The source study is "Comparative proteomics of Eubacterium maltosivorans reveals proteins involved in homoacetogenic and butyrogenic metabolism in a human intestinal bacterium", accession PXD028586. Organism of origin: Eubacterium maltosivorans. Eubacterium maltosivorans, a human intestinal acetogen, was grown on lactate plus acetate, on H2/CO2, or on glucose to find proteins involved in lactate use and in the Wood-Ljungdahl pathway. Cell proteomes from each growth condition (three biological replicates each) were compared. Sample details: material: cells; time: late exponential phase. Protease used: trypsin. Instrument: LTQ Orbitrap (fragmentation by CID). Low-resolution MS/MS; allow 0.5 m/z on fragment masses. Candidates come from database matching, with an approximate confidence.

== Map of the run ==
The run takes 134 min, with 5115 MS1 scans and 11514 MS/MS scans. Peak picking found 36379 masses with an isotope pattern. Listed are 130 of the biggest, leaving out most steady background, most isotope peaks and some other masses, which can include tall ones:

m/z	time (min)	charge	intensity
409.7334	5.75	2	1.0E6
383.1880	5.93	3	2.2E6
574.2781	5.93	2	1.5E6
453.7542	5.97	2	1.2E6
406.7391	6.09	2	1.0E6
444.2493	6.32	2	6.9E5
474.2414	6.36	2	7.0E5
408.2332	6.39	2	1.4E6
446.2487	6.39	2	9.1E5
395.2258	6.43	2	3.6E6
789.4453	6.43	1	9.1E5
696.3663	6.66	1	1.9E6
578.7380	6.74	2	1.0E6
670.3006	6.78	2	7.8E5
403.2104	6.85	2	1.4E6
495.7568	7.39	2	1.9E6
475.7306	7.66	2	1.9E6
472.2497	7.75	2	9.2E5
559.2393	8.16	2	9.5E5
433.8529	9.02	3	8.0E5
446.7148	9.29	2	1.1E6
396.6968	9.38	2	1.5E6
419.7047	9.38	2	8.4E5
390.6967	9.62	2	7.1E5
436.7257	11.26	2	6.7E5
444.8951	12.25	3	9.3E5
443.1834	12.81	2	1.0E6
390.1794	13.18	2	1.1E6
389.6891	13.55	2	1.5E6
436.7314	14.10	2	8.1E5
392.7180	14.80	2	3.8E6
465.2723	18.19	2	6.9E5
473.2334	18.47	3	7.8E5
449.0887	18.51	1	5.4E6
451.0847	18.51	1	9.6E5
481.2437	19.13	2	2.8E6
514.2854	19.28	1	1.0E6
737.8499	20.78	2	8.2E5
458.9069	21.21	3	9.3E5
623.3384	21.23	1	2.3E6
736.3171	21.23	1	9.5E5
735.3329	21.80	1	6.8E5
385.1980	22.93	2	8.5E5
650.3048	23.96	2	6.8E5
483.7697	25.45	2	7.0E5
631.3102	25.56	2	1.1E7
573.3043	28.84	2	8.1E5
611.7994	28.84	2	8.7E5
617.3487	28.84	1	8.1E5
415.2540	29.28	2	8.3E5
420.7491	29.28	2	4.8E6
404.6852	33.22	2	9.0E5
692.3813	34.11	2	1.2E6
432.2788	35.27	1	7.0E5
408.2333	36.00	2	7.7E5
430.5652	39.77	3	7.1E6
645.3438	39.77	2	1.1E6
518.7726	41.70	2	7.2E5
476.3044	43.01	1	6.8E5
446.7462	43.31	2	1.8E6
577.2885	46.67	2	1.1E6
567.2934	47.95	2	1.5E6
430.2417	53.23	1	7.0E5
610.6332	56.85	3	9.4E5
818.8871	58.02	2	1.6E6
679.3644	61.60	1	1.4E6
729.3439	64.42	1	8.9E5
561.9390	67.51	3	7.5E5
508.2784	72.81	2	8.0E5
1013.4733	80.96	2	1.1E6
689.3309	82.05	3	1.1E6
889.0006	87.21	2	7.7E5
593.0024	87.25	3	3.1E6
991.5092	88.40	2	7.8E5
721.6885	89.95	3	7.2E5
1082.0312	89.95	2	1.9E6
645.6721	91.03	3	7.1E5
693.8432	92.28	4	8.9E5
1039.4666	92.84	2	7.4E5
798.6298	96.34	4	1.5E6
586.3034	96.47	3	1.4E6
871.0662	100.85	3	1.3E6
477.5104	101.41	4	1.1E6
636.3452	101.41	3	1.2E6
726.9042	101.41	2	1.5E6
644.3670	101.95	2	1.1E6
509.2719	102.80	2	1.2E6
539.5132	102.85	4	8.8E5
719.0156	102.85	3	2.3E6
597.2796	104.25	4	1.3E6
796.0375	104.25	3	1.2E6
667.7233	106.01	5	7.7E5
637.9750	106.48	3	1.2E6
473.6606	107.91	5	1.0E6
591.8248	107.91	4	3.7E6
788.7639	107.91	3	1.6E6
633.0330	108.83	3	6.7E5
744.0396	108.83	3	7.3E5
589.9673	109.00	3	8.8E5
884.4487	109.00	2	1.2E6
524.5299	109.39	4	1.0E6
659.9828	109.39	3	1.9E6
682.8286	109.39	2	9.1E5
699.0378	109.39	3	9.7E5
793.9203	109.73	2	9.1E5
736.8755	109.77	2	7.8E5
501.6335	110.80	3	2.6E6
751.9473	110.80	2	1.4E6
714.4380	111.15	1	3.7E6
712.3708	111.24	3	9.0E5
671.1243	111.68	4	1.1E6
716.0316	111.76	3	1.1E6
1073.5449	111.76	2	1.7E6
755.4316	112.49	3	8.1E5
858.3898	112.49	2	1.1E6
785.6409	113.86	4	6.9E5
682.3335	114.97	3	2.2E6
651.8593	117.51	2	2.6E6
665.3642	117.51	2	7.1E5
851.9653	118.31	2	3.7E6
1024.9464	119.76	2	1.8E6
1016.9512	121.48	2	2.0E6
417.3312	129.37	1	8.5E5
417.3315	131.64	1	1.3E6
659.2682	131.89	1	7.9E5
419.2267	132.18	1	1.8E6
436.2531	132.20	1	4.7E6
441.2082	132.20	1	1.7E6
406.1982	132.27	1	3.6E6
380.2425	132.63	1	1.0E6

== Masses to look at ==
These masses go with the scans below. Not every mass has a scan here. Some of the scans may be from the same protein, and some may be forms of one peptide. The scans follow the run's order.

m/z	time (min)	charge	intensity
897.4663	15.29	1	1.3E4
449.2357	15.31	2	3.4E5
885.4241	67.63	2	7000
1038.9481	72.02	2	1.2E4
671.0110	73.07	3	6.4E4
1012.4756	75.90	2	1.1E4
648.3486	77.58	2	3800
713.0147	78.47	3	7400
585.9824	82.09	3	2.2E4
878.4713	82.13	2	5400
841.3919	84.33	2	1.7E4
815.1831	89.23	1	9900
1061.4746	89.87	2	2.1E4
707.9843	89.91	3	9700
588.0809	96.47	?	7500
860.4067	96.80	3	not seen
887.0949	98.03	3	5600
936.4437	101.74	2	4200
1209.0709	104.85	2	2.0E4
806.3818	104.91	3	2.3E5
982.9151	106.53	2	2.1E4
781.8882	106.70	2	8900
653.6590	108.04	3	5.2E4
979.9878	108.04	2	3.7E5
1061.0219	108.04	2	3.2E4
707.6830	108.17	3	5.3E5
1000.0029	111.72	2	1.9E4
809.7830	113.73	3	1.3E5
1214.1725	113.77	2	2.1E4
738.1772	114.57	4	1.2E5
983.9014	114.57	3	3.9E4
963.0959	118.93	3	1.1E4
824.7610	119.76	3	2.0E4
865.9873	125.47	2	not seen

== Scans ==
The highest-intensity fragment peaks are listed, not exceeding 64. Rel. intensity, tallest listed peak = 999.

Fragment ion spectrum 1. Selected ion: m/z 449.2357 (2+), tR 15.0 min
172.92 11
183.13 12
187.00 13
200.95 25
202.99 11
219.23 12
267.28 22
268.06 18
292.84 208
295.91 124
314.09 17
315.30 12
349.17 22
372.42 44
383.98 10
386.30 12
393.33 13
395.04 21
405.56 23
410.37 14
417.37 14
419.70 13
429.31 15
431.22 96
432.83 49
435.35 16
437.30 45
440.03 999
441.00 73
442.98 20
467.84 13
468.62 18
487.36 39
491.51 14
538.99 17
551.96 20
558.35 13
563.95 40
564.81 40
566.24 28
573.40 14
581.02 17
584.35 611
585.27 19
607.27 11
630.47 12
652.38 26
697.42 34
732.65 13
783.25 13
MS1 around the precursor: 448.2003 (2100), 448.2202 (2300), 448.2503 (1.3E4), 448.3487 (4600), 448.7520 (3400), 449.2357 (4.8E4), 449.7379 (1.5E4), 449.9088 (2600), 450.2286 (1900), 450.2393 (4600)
Assigned peaks: y6 2+ (292.84), b3-H2O (295.91), y7 2+ (349.17), y4 (372.42), p-H2O 2+ (440.03), y5 (487.36), y6 (584.35), y6 13C (585.27), a7 (652.38), y7 (697.42)
Peptide call: EALPDGPAK (confidence 0.99)
Protein: Aldehyde ferredoxin oxidoreductase (CPZ25_002030, A0A4P9C438)

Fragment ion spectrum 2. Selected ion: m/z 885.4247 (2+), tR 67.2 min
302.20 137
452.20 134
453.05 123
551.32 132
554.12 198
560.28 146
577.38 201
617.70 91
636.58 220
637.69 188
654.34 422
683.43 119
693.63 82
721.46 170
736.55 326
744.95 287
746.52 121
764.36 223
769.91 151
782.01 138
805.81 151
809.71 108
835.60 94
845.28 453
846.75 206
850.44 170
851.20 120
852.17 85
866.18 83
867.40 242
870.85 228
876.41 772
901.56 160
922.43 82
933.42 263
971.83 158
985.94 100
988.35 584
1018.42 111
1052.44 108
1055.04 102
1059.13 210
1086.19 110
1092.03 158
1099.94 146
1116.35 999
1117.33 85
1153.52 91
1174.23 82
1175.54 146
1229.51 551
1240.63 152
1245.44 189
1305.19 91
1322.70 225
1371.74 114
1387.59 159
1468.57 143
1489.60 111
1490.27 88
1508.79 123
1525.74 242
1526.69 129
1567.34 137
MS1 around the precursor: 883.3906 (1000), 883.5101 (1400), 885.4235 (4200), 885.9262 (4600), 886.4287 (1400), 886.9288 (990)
Assigned peaks: y3 (302.20), b7 (654.34), a8 (683.43), y16 2+ (744.95), b9-H2O (764.36), p-H2O 2+ (876.41), y10 (988.35), b12-H2O (1052.44), y12 (1116.35), y12 13C (1117.33), y13 (1229.51), y15 (1387.59), b16 (1468.57), b17 (1525.74), b17 13C (1526.69)
Peptide call: APLTGTIGASNSGGHFGPE (confidence 0.99)
Protein: Aldehyde ferredoxin oxidoreductase (CPZ25_002030, A0A4P9C438)

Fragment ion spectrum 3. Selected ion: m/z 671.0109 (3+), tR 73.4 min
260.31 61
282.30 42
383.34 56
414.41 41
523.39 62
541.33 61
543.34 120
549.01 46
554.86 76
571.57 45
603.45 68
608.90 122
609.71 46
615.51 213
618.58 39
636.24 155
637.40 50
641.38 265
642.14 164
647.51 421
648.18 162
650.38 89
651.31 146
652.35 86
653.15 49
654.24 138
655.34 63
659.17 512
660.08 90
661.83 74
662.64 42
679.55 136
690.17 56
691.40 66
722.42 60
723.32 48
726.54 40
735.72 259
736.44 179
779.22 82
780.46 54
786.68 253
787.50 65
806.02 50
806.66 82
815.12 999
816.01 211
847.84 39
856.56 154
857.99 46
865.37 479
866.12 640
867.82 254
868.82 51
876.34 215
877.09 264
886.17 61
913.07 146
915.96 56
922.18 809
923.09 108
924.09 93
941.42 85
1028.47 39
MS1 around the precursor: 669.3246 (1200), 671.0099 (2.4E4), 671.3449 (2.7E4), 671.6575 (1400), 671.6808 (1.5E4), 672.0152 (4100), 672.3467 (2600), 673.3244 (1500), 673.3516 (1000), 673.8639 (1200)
Compared with scan 2, the neutral mass is about 241.18 Da heavier. The peaks in common include scan 2's b7. Shifted by that mass, divided by the ion's charge: scan 2's y3 to 543.34 (y5 here), y16 2+ to 865.37 (y18 2+ here).
Assigned peaks: y2 (260.31), b3 (282.30), b4 (383.34), y7 2+ (414.41), b6 (541.33), y5 (543.34), y12 2+ (615.51), b7-H2O (636.24), b7-H2O 13C (637.40), y20 3+ (647.51), y13 2+ (651.31), b7 (654.24), b7 13C (655.34), y14 2+ (679.55), y15 2+ (735.72), y16 2+ (786.68), y17 2+ (815.12), y18-H2O 2+ (856.56), y18 2+ (865.37), b19 2+ (876.34), y19-H2O 2+ (913.07), y19 2+ (922.18), y9 (941.42), y10 (1028.47)
Peptide call: APLTGTIGASNSGGHFGPELK (confidence 0.99)
Protein: Aldehyde ferredoxin oxidoreductase (CPZ25_002030, A0A4P9C438)

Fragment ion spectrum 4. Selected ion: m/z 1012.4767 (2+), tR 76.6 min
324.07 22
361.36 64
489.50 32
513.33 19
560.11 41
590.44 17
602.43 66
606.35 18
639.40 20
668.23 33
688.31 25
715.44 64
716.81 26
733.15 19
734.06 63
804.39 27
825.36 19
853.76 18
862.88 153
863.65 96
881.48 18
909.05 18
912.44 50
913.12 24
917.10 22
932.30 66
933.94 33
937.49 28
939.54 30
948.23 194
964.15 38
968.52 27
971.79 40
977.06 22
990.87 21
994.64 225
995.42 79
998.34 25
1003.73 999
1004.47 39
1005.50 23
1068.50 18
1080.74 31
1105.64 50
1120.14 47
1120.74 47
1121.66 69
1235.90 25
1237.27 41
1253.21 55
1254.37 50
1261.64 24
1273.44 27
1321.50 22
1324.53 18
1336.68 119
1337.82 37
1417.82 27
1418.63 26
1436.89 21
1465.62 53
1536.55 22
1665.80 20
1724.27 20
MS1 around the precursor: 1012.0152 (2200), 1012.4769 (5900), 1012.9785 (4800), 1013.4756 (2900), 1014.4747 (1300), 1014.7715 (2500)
Assigned peaks: y3 (361.36), y4 (489.50), y5 (602.43), b7 (688.31), y6 (715.44), y15 2+ or y7 (862.88), y16 2+ (912.44), y17 2+ (948.23), p-H2O 2+ (1003.73), y9 (1120.74), y11 (1336.68), y11 13C (1337.82), y12 (1465.62)
Peptide call: EAVGSDETDEEFLLKGER (confidence 0.99)
Protein: Aldehyde ferredoxin oxidoreductase (CPZ25_002030, A0A4P9C438)

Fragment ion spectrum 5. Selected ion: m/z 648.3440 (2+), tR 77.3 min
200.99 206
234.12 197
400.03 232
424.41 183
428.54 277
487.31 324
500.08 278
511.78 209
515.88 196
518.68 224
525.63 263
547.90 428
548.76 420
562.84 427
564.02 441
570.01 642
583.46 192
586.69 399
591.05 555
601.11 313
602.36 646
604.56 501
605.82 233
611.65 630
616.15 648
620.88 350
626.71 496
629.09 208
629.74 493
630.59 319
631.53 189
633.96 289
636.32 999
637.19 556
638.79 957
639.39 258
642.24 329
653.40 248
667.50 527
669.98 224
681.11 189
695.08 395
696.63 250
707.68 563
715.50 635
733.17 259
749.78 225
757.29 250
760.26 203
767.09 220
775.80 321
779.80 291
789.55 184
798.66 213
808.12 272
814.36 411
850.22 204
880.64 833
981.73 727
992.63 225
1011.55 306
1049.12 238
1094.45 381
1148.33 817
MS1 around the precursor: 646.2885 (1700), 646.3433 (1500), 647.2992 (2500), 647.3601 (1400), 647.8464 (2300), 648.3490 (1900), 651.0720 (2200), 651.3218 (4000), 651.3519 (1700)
Assigned peaks: b2 (200.99), y4 (487.31), y9 2+ (547.90), y5 (616.15), p-H2O 2+ (638.79), b7 (808.12), y7 (880.64), y9 (1094.45), b10 (1148.33)
Peptide call: AEITTYEQLVK at M+1 (confidence 0.99)
Protein: Ribosome-binding ATPase YchF (ychF, A0A4P9C659)

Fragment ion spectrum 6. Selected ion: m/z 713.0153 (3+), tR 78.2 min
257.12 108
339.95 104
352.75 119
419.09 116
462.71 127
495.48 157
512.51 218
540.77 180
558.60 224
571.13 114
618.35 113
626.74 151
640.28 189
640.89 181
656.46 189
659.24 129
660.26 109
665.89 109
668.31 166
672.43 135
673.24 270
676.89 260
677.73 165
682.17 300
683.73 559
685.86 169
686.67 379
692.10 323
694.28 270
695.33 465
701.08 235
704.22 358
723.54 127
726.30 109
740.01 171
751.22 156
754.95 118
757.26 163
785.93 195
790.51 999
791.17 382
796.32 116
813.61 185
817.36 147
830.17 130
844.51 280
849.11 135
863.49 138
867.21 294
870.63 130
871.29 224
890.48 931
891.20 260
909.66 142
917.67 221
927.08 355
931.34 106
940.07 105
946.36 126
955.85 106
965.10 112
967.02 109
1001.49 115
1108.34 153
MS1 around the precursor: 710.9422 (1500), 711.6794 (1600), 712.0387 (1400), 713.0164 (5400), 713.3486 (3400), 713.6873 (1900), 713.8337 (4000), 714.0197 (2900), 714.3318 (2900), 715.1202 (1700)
Assigned peaks: y12 2+ (676.89), b14 2+ (682.17), y20 3+ (694.28), y13 2+ (754.95), y14 2+ (790.51), y16 2+ (890.48), y17 2+ (940.07), b19 2+ (946.36)
Peptide call: GSGGVTVARPEGFM(ox)EALTDAR (confidence 0.90)
Protein: Aldehyde ferredoxin oxidoreductase (CPZ25_002030, A0A4P9C438)

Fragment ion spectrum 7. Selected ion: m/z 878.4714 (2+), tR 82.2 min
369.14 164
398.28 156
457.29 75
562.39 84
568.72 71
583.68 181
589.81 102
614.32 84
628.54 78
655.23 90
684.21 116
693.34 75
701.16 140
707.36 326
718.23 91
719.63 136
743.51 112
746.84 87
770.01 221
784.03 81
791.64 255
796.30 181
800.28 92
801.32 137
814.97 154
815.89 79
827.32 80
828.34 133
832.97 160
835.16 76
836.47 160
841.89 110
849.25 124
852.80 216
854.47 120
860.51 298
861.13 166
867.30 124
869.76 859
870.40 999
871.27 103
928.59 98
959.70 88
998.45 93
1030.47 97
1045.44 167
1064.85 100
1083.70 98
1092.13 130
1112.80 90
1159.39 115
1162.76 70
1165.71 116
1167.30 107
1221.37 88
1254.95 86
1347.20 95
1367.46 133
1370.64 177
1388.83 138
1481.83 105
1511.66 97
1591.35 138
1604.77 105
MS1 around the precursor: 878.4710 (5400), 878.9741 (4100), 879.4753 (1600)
Assigned peaks: y3 (369.14), b7-H2O (684.21), b8 (801.32), p-H2O 2+ (869.76), p-NH3 2+ (870.40), b13-NH3 (1370.64)
Peptide call: QFNIAAGVEKDTLPPR (confidence 0.90)
Protein: Aldehyde ferredoxin oxidoreductase (CPZ25_002030, A0A4P9C438)

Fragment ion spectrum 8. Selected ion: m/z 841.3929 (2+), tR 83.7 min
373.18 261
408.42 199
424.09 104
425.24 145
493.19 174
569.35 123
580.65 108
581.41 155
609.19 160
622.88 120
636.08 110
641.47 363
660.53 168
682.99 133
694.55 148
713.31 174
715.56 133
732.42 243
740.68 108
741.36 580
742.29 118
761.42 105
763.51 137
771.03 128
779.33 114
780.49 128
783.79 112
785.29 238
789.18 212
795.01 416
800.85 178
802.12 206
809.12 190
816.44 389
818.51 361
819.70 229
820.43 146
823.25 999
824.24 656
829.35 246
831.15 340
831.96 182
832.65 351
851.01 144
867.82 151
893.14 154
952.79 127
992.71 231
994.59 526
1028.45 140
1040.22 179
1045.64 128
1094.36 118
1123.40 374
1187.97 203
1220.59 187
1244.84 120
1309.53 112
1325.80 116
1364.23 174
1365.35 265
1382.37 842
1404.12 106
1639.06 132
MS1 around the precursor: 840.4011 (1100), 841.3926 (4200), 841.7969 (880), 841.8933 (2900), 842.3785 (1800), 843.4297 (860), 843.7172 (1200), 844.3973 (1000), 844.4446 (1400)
Relative to scan 4, the neutral mass is about 342.17 Da lighter. Shifted by that mass, divided by the ion's charge: that scan's y6 to 373.18 (y3 here), y11 to 994.59 (y8 here), y12 to 1123.40 (y9 here), y16 2+ to 741.36 (y13 2+ here).
Assigned peaks: y3 (373.18), y13 2+ (741.36), b8 (789.18), p-H2O 2+ (832.65), y8 (994.59), y9 (1123.40), b12 (1309.53), y12 (1382.37)
Peptide call: EAVGSDETDEEFLLK (confidence 0.99)
Protein: Aldehyde ferredoxin oxidoreductase (CPZ25_002030, A0A4P9C438)

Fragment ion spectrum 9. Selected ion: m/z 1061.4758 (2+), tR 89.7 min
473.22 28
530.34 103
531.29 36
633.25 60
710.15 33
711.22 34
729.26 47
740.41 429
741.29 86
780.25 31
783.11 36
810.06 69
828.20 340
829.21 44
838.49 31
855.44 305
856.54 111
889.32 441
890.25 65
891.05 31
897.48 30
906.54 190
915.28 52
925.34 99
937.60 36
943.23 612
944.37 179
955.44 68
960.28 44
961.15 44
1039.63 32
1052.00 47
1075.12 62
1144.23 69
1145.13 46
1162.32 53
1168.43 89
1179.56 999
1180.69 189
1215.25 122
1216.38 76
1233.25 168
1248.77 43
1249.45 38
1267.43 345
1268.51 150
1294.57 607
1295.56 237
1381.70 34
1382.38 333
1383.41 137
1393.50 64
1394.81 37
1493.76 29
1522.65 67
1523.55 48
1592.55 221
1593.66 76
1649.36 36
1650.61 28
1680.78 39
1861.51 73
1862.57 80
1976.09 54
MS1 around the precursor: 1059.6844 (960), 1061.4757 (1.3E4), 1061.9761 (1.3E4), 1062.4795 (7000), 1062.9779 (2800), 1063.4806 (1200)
Assigned peaks: y4 (473.22), y5 (530.34), y5 13C (531.29), b5-H2O (711.22), b5 (729.26), y7 (740.41), y7 13C (741.29), b6 (828.20), b6 13C (829.21), y8 (855.44), y8 13C (856.54), y16 2+ (906.54), a7 (915.28), b7-H2O (925.34), b7 (943.23), b7 13C (944.37), b9 (1168.43), y11 (1179.56), y11 13C (1180.69), b10-H2O (1249.45), b10 (1267.43), b10 13C (1268.51), y12 (1294.57), y12 13C (1295.56), b11 (1382.38), b11 13C (1383.41), y13 (1393.50), y14 (1522.65), y14 13C (1523.55), b13 (1592.55), b13 13C (1593.66)
Peptide call: YFC(pam)DEVDPQVDPLGPDNK (confidence 0.99)
Protein: Aldehyde ferredoxin oxidoreductase (CPZ25_002030, A0A4P9C438)

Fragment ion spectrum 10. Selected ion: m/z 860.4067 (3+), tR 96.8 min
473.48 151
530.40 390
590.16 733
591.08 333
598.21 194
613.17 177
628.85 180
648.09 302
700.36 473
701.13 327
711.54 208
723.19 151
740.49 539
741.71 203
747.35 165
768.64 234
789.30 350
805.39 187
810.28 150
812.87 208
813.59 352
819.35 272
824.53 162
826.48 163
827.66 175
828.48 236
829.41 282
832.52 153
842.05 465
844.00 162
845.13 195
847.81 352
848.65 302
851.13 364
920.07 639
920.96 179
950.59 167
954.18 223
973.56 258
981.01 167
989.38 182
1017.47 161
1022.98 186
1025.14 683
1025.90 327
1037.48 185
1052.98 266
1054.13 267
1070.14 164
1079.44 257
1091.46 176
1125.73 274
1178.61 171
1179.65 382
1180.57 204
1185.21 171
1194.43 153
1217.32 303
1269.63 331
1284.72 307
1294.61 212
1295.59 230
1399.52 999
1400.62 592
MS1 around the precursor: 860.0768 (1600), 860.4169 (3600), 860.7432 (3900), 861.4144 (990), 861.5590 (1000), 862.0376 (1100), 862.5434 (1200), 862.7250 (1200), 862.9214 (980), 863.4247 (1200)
Assigned peaks: y4 (473.48), y5 (530.40), y11 2+ (590.16), y12 2+ (648.09), b12 2+ (700.36), y7 (740.49), b14 2+ (812.87), y15 2+ (819.35), b16 2+ (920.07), b18 2+ (1025.14), y19 2+ (1125.73), y11 (1179.65), y11 13C (1180.57), b11 (1284.72), y12 (1294.61), b12 (1399.52), b12 13C (1400.62)
Peptide call: GLGTKYFC(pam)DEVDPQVDPLGPDNK at M+1 (confidence 0.90)
Protein: Aldehyde ferredoxin oxidoreductase (CPZ25_002030, A0A4P9C438)

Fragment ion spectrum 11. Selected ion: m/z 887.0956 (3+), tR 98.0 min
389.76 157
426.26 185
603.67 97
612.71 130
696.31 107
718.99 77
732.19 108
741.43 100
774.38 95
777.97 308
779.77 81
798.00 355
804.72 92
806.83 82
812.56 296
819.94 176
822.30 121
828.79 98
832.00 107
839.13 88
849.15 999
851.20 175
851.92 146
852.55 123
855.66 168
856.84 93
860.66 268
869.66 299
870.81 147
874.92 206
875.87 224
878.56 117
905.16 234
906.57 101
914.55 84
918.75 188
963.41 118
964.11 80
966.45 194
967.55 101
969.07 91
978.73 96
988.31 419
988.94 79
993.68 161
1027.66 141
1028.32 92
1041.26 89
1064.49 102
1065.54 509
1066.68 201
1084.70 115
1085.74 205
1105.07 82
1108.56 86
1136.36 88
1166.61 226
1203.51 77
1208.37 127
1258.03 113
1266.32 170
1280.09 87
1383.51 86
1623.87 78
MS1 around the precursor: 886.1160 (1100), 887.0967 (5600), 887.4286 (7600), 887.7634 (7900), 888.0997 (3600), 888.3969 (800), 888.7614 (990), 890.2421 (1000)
Assigned peaks: y7 2+ (426.26), b12 2+ (612.71), b15 2+ (741.43), y21 3+ (777.97), b16 2+ (798.00), y15 2+ (812.56), y24 3+ (849.15), y7 (851.20), b18 2+ (905.16), y18 2+ (963.41), y8 (966.45), y8 13C (967.55), y9 (1065.54), y9 13C (1066.68), y20 2+ (1084.70), b22 2+ (1136.36), y15 (1623.87)
Peptide call: DGGVYDKADDTSGEALVDSYLVKNK (confidence 0.90)
Protein: Aldehyde ferredoxin oxidoreductase (CPZ25_002030, A0A4P9C438)

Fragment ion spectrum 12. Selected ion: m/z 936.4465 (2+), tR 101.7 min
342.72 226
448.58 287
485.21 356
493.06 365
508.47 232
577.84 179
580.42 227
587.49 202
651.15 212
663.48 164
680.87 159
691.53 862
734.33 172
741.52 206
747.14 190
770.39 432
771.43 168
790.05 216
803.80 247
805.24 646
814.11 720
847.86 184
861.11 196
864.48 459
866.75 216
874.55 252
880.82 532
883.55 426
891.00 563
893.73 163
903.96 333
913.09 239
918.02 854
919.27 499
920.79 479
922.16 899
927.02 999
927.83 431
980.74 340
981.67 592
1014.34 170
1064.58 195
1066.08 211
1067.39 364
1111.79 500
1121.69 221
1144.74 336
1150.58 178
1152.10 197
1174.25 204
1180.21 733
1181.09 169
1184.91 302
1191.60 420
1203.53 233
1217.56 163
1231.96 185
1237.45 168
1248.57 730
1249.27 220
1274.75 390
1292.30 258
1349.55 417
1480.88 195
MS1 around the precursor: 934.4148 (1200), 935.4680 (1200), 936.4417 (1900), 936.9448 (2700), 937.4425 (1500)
Assigned peaks: y4 (493.06), y5 (580.42), y12-H2O 2+ (587.49), y6 (651.15), y10 (981.67), b11 (1150.58), y12 (1191.60), b12-H2O (1203.53), y13 (1248.57), y14 (1349.55), y15 (1480.88)
Peptide call: MIFMTGPLTGTAASC(pam)SGR (confidence 0.99)
Protein: Aldehyde ferredoxin oxidoreductase (CPZ25_002030, A0A4P9C438)

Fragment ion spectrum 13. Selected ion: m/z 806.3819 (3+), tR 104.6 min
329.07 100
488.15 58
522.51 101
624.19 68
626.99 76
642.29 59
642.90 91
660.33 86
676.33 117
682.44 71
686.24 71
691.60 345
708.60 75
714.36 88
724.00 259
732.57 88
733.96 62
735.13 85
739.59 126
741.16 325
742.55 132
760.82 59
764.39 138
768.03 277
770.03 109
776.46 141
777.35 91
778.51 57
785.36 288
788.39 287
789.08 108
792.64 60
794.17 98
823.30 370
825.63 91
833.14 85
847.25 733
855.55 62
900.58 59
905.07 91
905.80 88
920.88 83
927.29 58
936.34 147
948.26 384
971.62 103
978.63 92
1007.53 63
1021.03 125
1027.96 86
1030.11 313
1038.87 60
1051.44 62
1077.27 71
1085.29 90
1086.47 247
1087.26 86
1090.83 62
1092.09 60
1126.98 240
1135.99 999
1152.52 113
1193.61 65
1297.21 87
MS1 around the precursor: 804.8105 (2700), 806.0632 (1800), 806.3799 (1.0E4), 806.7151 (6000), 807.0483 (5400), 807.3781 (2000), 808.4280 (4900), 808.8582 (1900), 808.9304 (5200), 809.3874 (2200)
Relative to scan 11, this peptide measures about 242.14 Da lighter. Recurring here: scan 11's b15 2+, b18 2+ and b22 2+. Shifted by that mass, divided by the ion's charge: scan 11's y9 to 823.30 (y7 here), y15 2+ to 691.60 (y13 2+ here), y24 3+ to 768.03 (y22 3+ here).
Assigned peaks: b4 (329.07), y18 3+ (642.90), y13-H2O 2+ (682.44), y13 2+ (691.60), y6 or y20-H2O 3+ (724.00), b7 (735.13), b15 2+ (741.16), y22 3+ (768.03), y7 (823.30), b17 2+ (847.25), b18 2+ (905.07), y17 2+ (905.80), y8 (936.34), b19 2+ (948.26), y9 (1007.53), b20-H2O 2+ (1021.03), b20 2+ (1030.11), b21-H2O 2+ (1077.27), b21 2+ (1086.47), b22-H2O 2+ (1126.98), b22 2+ (1135.99), y11 (1193.61)
Peptide call: DGGVYDKADDTSGEALVDSYLVK (confidence 0.99)
Protein: Aldehyde ferredoxin oxidoreductase (CPZ25_002030, A0A4P9C438)

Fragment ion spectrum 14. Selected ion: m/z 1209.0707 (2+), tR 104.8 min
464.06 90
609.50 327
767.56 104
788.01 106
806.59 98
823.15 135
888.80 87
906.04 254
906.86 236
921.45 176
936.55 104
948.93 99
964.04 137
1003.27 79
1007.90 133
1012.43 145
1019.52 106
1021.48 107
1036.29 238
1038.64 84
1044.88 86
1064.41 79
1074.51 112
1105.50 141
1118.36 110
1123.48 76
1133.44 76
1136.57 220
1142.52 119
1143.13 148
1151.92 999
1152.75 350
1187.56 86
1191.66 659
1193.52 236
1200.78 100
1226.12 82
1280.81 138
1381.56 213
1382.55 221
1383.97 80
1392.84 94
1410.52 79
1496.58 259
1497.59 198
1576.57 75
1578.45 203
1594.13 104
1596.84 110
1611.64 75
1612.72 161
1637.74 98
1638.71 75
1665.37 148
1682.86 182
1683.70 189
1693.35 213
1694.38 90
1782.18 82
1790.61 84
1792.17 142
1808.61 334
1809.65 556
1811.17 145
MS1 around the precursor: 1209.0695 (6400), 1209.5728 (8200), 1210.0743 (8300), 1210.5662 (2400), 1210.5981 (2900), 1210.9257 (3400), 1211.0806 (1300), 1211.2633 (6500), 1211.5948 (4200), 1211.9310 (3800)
The same neutral mass as scan 13, in a different charge state and at about the same time. Recurring here: that scan's y7, y8, y11 and y17 2+.
Assigned peaks: a5 (464.06), y5 (609.50), y7 (823.15), y17 2+ (906.04), b9 (921.45), y8 (936.55), b10 (1036.29), y19 2+ (1044.88), y21 2+ (1123.48), y10 (1136.57), y22 2+ (1151.92), y11 (1193.52), p-NH3 2+ (1200.78), y13 (1381.56), b14 (1410.52), y14 (1496.58), y14 13C (1497.59), b16-H2O (1576.57), y15 (1611.64), y16 (1682.86), y16 13C (1683.70), b18-H2O (1790.61), b18 (1808.61)
Peptide call: DGGVYDKADDTSGEALVDSYLVK (confidence 0.99)
Protein: Aldehyde ferredoxin oxidoreductase (CPZ25_002030, A0A4P9C438)

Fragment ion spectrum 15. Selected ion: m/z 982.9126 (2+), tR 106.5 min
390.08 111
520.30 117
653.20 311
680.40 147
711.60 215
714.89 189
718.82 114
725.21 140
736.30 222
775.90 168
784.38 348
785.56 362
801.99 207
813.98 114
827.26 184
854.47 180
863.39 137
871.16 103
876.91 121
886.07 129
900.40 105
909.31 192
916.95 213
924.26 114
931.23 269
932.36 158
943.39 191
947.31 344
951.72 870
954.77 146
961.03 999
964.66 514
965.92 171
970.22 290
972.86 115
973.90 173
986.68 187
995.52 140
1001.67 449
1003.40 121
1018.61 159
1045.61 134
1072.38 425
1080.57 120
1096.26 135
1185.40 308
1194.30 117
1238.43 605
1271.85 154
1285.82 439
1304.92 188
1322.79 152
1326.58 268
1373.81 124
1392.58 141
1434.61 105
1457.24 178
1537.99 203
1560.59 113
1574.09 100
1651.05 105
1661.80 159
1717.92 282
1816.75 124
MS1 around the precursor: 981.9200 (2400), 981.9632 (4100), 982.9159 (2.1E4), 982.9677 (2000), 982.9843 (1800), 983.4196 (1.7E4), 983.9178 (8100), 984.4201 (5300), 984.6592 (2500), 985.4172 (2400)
Assigned peaks: no ion series assigned
Peptide call: unidentified

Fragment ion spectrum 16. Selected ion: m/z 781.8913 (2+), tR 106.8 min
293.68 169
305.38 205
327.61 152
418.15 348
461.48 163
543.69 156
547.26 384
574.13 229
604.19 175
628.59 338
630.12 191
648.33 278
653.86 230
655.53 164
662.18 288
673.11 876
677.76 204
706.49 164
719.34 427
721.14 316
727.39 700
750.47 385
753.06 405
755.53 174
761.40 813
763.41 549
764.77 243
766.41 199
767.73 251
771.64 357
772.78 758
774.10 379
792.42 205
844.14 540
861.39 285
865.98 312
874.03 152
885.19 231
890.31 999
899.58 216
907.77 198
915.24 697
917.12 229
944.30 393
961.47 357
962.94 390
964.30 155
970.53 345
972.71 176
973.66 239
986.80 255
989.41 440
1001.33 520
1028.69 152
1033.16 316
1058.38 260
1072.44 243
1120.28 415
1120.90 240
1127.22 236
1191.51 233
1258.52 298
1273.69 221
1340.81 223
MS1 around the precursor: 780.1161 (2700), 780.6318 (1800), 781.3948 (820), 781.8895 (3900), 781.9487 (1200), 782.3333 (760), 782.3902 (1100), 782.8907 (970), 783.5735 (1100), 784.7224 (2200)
Assigned peaks: y4 (418.15), y5 (547.26), b6 (574.13), y6 (648.33), b7 (673.11), y7 (761.40), p-H2O 2+ (772.78), y8 (890.31), b9 (915.24), y9 (989.41), y10 (1120.28), y11 (1191.51), b12 (1258.52)
Peptide call: GDAQAMVELTELTGK (confidence 0.99)
Protein: Aldehyde ferredoxin oxidoreductase (CPZ25_002030, A0A4P9C438)

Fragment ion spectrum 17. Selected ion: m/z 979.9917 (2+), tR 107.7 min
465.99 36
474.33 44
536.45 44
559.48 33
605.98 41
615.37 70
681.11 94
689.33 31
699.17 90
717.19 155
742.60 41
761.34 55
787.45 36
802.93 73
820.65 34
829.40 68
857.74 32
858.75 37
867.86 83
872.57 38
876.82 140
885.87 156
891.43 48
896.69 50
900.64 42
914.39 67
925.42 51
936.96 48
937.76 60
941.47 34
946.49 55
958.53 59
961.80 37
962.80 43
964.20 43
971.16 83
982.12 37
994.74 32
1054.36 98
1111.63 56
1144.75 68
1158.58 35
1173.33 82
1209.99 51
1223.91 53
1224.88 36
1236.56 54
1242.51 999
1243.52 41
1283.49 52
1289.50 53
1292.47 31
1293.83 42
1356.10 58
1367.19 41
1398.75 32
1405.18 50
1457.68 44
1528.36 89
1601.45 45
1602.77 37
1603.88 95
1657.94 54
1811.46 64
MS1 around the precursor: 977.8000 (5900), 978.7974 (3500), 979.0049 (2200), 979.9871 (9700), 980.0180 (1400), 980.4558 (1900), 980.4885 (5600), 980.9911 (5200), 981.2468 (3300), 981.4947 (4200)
Assigned peaks: a7 (689.33), b7-H2O (699.17), b7 (717.19), b16-H2O 2+ (876.82), b16 2+ (885.87), p-H2O 2+ (971.16), b11 (1173.33), y11 (1242.51), y11 13C (1243.52), b12-H2O (1283.49), y13 (1398.75), b14 (1528.36)
Peptide call: GWSTEGVPTEEKVQELGL (confidence 0.99)
Protein: Aldehyde ferredoxin oxidoreductase (CPZ25_002030, A0A4P9C438)

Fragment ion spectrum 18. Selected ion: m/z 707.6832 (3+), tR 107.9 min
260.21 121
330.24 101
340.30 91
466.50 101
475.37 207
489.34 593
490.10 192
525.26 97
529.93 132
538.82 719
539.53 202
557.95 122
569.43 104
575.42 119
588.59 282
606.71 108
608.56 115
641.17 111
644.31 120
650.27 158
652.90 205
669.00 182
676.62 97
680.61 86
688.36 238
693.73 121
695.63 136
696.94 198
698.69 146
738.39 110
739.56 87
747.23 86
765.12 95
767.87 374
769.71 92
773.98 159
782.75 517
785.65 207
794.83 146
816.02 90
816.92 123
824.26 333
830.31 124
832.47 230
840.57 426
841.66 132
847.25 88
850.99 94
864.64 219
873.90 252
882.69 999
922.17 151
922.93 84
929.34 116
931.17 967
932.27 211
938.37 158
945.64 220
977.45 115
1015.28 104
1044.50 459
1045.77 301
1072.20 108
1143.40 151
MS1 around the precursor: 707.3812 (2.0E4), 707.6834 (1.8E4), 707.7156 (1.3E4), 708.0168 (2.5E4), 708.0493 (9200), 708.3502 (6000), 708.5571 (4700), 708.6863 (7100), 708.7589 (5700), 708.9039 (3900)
Against scan 6, this peptide measures about 16.00 Da lighter. Moved by the same mass, divided by the ion's charge: scan 6's b19 2+ to 938.37, y12 2+ to 669.00, y13 2+ to 747.23, y14 2+ to 782.75, y16 2+ to 882.69.
Assigned peaks: y5 (575.42), b13 2+ (608.56), y12 2+ (669.00), y13 2+ (747.23), y14 2+ (782.75), b17 2+ (830.31), y16 2+ (882.69), b19 2+ (938.37)
Peptide call: GSGGVTVARPEGFMEALTDAR (confidence 0.98)
Protein: Aldehyde ferredoxin oxidoreductase (CPZ25_002030, A0A4P9C438)

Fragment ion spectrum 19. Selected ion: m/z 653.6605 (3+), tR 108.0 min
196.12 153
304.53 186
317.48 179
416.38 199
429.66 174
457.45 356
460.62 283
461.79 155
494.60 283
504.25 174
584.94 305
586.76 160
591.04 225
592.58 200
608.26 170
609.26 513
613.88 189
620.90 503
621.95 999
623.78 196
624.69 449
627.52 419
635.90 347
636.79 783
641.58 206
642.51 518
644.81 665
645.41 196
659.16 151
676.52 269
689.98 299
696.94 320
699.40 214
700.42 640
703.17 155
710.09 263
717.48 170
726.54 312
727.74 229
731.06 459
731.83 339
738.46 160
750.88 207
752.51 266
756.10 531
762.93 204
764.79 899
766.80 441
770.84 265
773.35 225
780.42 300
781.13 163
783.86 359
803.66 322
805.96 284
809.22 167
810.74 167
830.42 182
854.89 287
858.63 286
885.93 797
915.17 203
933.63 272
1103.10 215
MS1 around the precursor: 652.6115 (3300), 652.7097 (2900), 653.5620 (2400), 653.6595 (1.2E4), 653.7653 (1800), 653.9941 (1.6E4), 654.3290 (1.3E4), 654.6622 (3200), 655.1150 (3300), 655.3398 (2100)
Assigned peaks: y11 2+ (621.95), b7-H2O (699.40), b7 (717.48), b14 2+ or y14 2+ (764.79), y16 2+ (858.63), b16 2+ (885.93)
Peptide call: GWSTEGVPTEEKVQELGL (confidence 0.90)
Protein: Aldehyde ferredoxin oxidoreductase (CPZ25_002030, A0A4P9C438)

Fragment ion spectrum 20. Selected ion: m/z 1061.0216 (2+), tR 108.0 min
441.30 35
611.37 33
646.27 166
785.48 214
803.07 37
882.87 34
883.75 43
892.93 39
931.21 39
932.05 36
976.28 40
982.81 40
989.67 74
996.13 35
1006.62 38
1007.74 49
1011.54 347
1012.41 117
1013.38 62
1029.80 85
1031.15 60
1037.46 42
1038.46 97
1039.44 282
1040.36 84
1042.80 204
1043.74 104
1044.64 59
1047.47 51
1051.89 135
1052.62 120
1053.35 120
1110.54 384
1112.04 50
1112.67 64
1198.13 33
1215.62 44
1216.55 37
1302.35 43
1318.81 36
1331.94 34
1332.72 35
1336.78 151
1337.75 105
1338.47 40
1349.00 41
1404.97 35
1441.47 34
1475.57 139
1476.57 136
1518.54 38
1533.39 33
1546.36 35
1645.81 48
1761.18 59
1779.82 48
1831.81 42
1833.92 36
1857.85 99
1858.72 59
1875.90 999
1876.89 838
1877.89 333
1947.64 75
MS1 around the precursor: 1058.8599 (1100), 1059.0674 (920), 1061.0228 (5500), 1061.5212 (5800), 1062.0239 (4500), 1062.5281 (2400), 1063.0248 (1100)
Assigned peaks: b6-H2O (441.30), b8-H2O (611.37), y6 (646.27), b9 (785.48), b11 (1011.54), b11 13C (1012.41), p-H2O 2+ (1051.89), y9 (1053.35), y10 (1110.54), b13 (1215.62), b13 13C (1216.55), y12 (1336.78), y12 13C (1337.75), b15 (1475.57), b15 13C (1476.57), y15-NH3 (1645.81), b19-H2O (1857.85), b19 (1875.90), b19 13C (1876.89)
Peptide call: GSGGVTVARPEGFMEALTDAR (confidence 0.99)
Protein: Aldehyde ferredoxin oxidoreductase (CPZ25_002030, A0A4P9C438)

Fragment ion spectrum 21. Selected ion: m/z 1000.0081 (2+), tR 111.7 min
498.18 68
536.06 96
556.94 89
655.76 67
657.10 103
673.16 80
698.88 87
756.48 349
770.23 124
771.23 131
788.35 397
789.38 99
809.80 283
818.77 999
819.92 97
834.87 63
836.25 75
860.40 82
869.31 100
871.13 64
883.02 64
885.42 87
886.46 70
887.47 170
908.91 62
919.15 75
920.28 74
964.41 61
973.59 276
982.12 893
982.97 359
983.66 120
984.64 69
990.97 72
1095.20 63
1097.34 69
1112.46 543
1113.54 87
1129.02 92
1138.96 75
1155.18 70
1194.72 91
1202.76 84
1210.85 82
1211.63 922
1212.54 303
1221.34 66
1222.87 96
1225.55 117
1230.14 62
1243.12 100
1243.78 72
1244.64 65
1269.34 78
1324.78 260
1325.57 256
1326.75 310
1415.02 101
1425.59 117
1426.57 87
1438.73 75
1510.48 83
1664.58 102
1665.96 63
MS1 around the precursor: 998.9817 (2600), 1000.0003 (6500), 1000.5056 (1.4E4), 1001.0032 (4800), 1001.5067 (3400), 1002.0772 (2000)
Assigned peaks: no ion series assigned
Peptide call: not identified

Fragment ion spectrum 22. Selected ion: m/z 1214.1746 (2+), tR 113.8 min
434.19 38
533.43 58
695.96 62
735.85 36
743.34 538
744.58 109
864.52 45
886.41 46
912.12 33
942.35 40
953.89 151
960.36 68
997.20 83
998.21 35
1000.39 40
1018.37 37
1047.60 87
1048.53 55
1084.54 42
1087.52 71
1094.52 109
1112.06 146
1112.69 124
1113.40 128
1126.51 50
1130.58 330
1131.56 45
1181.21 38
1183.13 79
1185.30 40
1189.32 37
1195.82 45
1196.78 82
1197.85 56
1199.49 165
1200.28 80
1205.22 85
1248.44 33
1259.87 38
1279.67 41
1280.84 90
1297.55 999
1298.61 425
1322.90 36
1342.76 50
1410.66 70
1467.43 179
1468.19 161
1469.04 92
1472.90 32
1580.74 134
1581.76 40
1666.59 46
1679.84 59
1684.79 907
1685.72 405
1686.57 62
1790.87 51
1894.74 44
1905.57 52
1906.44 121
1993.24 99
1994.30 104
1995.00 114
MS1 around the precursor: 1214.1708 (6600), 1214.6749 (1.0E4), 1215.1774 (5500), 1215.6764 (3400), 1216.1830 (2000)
Assigned peaks: y4 (434.19), y5 (533.43), y7 (743.34), y18 2+ (953.89), b9 (960.36), y19 2+ (997.20), y20 2+ (1047.60), y10 (1087.52), b11-H2O or b21 2+ (1112.69), b11 (1130.58), b11 13C (1131.56), p-H2O 2+ (1205.22), y12-H2O (1279.67), y12 (1297.55), y12 13C (1298.61), b13-H2O (1322.90), y13 (1410.66), y15 (1580.74), y15 13C (1581.76), y16 (1679.84), b16 (1684.79), b16 13C (1685.72), y17-H2O (1790.87), y19 (1993.24), y19 13C (1994.30)
Peptide call: GYLTSPEVLGIPLKTDPLVTEGK (confidence 0.99)
Protein: Aldehyde ferredoxin oxidoreductase (CPZ25_002030, A0A4P9C438)

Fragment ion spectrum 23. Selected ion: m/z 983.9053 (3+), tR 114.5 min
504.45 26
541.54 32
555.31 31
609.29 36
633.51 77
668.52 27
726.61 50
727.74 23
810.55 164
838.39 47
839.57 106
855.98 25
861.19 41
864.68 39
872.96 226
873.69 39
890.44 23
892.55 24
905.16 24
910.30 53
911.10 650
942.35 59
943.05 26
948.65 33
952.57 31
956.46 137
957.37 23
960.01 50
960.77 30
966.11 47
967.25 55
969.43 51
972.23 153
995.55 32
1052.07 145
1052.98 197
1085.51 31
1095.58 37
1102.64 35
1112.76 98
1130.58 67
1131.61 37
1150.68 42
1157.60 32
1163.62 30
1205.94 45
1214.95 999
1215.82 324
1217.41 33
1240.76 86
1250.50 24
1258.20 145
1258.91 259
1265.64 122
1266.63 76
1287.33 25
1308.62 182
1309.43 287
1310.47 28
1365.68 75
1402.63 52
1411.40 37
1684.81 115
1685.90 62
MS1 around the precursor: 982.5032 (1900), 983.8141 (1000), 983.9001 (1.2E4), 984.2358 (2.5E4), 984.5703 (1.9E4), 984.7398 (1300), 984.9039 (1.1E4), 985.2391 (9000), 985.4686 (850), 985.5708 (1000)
Compared with scan 22, the neutral mass is about 522.36 Da heavier. Shared peaks include scan 22's b11 and b16. Moved by the same mass, divided by the ion's charge: that scan's y4 to 956.46 (y9 here), y7 to 1265.64 (y12 here), y18 2+ to 1214.95 (y23 2+ here), y19 2+ to 1258.20 (y24 2+ here), y20 2+ to 1308.62 (y25 2+ here).
Assigned peaks: y23 3+ (810.55), y8-NH3 (838.39), y24 3+ (839.57), y25 3+ (872.96), b9-H2O (942.35), y9 (956.46), y9 13C (957.37), y18 2+ (967.25), y19 2+ (995.55), y20 2+ (1052.07), b21 2+ (1112.76), b11 (1130.58), b11 13C (1131.61), y11-H2O (1150.68), y23 2+ (1214.95), b24 2+ (1240.76), y24 2+ (1258.20), y12 (1265.64), y12 13C (1266.63), y25 2+ (1308.62), b16 (1684.81), b16 13C (1685.90)
Peptide call: GYLTSPEVLGIPLKTDPLVTEGKAPLLK (confidence 0.99)
Protein: Aldehyde ferredoxin oxidoreductase (CPZ25_002030, A0A4P9C438)

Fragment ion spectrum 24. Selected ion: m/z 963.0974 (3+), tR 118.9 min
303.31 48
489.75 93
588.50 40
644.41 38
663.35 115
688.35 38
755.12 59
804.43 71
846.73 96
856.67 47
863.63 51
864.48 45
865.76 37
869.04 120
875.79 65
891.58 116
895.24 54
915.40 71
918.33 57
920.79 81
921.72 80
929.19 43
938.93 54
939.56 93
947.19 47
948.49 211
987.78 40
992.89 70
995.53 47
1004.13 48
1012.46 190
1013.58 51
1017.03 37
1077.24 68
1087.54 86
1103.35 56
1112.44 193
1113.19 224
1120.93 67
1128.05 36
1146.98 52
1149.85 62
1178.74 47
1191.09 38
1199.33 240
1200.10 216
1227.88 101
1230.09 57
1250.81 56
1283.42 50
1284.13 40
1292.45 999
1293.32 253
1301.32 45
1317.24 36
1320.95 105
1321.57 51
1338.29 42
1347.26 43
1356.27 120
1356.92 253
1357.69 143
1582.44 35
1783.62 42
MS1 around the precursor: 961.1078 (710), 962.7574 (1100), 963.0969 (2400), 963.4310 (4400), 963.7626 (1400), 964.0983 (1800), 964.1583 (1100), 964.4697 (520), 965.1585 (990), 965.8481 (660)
Assigned peaks: y3 (303.31), y6 (663.35), b6 (688.35), b16 2+ or y16-H2O 2+ (891.58), b18 2+ (1012.46), b19 2+ (1077.24), b10 (1087.54), b20 2+ (1112.44), b21 2+ (1199.33), b22 2+ (1227.88), b11 (1250.81), b23 2+ (1292.45), b24 2+ (1320.95), b25 2+ (1356.92)
Peptide call: DASDLWGKDVYETTEALEEAC(pam)GEGAR at M+1 (confidence 0.99)
Protein: Aldehyde ferredoxin oxidoreductase (CPZ25_002030, A0A4P9C438)

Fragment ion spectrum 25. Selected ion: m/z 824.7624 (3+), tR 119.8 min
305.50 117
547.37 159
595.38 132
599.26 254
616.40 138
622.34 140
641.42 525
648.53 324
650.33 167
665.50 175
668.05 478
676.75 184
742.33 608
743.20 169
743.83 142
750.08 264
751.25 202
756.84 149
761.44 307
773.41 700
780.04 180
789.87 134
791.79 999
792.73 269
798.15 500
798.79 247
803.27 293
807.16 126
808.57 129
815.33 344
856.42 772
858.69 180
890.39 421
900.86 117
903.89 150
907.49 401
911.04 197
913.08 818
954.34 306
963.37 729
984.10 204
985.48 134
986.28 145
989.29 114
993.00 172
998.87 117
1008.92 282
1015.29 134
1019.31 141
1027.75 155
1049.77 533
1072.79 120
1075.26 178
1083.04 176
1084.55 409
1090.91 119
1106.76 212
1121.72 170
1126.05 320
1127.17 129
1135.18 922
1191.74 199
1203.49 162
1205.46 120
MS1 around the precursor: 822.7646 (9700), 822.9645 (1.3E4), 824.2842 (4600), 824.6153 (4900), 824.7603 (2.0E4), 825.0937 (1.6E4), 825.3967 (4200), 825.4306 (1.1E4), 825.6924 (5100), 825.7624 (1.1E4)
Compared with scan 16, the neutral mass is about 909.50 Da heavier. The peaks in common include that scan's y5, y6, y7, y8 and y11.
Assigned peaks: y5 (547.37), b12 2+ (641.42), y6 (648.53), b13-H2O 2+ (668.05), b13 2+ (676.75), b14 2+ (742.33), y7 (761.44), b15 2+ (791.79), b16 2+ (856.42), y8 (890.39), y17 2+ or b17-H2O 2+ (903.89), b17 2+ (913.08), b18 2+ (963.37), y19 2+ (1008.92), b20 2+ (1084.55), b21 2+ (1135.18), y11 (1191.74)
Peptide call: EIGRPLPFGDAQAMVELTELTGK (confidence 0.99)
Protein: Aldehyde ferredoxin oxidoreductase (CPZ25_002030, A0A4P9C438)

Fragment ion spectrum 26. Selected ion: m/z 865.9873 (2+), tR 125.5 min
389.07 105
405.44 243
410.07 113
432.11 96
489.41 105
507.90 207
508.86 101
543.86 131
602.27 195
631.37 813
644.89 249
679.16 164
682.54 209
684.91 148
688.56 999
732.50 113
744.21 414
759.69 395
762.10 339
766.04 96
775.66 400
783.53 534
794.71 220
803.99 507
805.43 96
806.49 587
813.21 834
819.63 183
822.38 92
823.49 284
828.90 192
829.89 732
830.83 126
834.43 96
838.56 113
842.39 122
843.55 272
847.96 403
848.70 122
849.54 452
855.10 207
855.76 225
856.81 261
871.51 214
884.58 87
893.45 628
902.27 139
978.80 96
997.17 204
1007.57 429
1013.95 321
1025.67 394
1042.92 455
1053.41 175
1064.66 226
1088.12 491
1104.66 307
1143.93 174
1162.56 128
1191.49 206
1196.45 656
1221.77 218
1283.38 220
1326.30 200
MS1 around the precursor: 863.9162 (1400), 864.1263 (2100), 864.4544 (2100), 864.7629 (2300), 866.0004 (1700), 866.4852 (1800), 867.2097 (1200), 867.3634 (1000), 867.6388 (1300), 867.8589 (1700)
Assigned peaks: y3 (405.44), y5 (631.37), y6 (688.56), y7 (759.69), y11 (1221.77)
Peptide call: LLGLITFLTAGPEETR (confidence 0.40)
Protein: Ribosome-binding ATPase YchF (ychF, A0A4P9C659), if the peptide is right

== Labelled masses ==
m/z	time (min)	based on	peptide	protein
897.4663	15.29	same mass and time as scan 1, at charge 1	EALPDGPAK	Aldehyde ferredoxin oxidoreductase (A0A4P9C438)
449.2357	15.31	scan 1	EALPDGPAK	Aldehyde ferredoxin oxidoreductase (A0A4P9C438)
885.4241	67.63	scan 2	APLTGTIGASNSGGHFGPE	Aldehyde ferredoxin oxidoreductase (A0A4P9C438)
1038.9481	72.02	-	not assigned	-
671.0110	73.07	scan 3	APLTGTIGASNSGGHFGPELK	Aldehyde ferredoxin oxidoreductase (A0A4P9C438)
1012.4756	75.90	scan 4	EAVGSDETDEEFLLKGER	Aldehyde ferredoxin oxidoreductase (A0A4P9C438)
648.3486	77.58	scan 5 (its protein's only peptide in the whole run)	AEITTYEQLVK at M+1	ychF (rests on one peptide)
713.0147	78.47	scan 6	GSGGVTVARPEGFM(ox)EALTDAR	Aldehyde ferredoxin oxidoreductase (A0A4P9C438)
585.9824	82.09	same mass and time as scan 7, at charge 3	QFNIAAGVEKDTLPPR	Aldehyde ferredoxin oxidoreductase (A0A4P9C438)
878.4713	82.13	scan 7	QFNIAAGVEKDTLPPR	Aldehyde ferredoxin oxidoreductase (A0A4P9C438)
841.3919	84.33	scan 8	EAVGSDETDEEFLLK	Aldehyde ferredoxin oxidoreductase (A0A4P9C438)
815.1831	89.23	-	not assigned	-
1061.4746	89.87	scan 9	YFC(pam)DEVDPQVDPLGPDNK	Aldehyde ferredoxin oxidoreductase (A0A4P9C438)
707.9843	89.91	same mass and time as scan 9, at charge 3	YFC(pam)DEVDPQVDPLGPDNK	Aldehyde ferredoxin oxidoreductase (A0A4P9C438)
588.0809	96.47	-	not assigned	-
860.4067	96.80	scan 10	GLGTKYFC(pam)DEVDPQVDPLGPDNK at M+1	Aldehyde ferredoxin oxidoreductase (A0A4P9C438)
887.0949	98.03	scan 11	DGGVYDKADDTSGEALVDSYLVKNK	Aldehyde ferredoxin oxidoreductase (A0A4P9C438)
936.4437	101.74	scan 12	MIFMTGPLTGTAASC(pam)SGR	Aldehyde ferredoxin oxidoreductase (A0A4P9C438)
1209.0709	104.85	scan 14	DGGVYDKADDTSGEALVDSYLVK	Aldehyde ferredoxin oxidoreductase (A0A4P9C438)
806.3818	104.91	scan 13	DGGVYDKADDTSGEALVDSYLVK	Aldehyde ferredoxin oxidoreductase (A0A4P9C438)
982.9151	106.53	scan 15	not assigned	-
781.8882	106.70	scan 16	GDAQAMVELTELTGK	Aldehyde ferredoxin oxidoreductase (A0A4P9C438)
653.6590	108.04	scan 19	GWSTEGVPTEEKVQELGL	Aldehyde ferredoxin oxidoreductase (A0A4P9C438)
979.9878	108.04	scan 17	GWSTEGVPTEEKVQELGL	Aldehyde ferredoxin oxidoreductase (A0A4P9C438)
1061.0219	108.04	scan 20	GSGGVTVARPEGFMEALTDAR	Aldehyde ferredoxin oxidoreductase (A0A4P9C438)
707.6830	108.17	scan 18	GSGGVTVARPEGFMEALTDAR	Aldehyde ferredoxin oxidoreductase (A0A4P9C438)
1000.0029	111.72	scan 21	not assigned	-
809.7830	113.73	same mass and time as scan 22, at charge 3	GYLTSPEVLGIPLKTDPLVTEGK	Aldehyde ferredoxin oxidoreductase (A0A4P9C438)
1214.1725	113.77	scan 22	GYLTSPEVLGIPLKTDPLVTEGK	Aldehyde ferredoxin oxidoreductase (A0A4P9C438)
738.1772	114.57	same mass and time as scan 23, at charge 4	GYLTSPEVLGIPLKTDPLVTEGKAPLLK	Aldehyde ferredoxin oxidoreductase (A0A4P9C438)
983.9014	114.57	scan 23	GYLTSPEVLGIPLKTDPLVTEGKAPLLK	Aldehyde ferredoxin oxidoreductase (A0A4P9C438)
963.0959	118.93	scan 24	DASDLWGKDVYETTEALEEAC(pam)GEGAR at M+1	Aldehyde ferredoxin oxidoreductase (A0A4P9C438)
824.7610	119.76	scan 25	EIGRPLPFGDAQAMVELTELTGK	Aldehyde ferredoxin oxidoreductase (A0A4P9C438)
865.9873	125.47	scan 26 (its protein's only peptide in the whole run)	LLGLITFLTAGPEETR (only a guess)	ychF, if the peptide is right (rests on one peptide)

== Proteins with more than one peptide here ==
- Scans 1, 2, 3, 4, 6, 7, 8, 9, 10, 11, 12, 13, 14, 16, 17, 18, 19, 20, 22, 23, 24 and 25: 18 peptides of Aldehyde ferredoxin oxidoreductase (CPZ25_002030, A0A4P9C438). These scans cover residues 36-76, 83-103, 133-158, 204-224, 262-286, 370-392, 452-479, 512-529, 536-551, 555-563 and 581-598 of its 598 residues.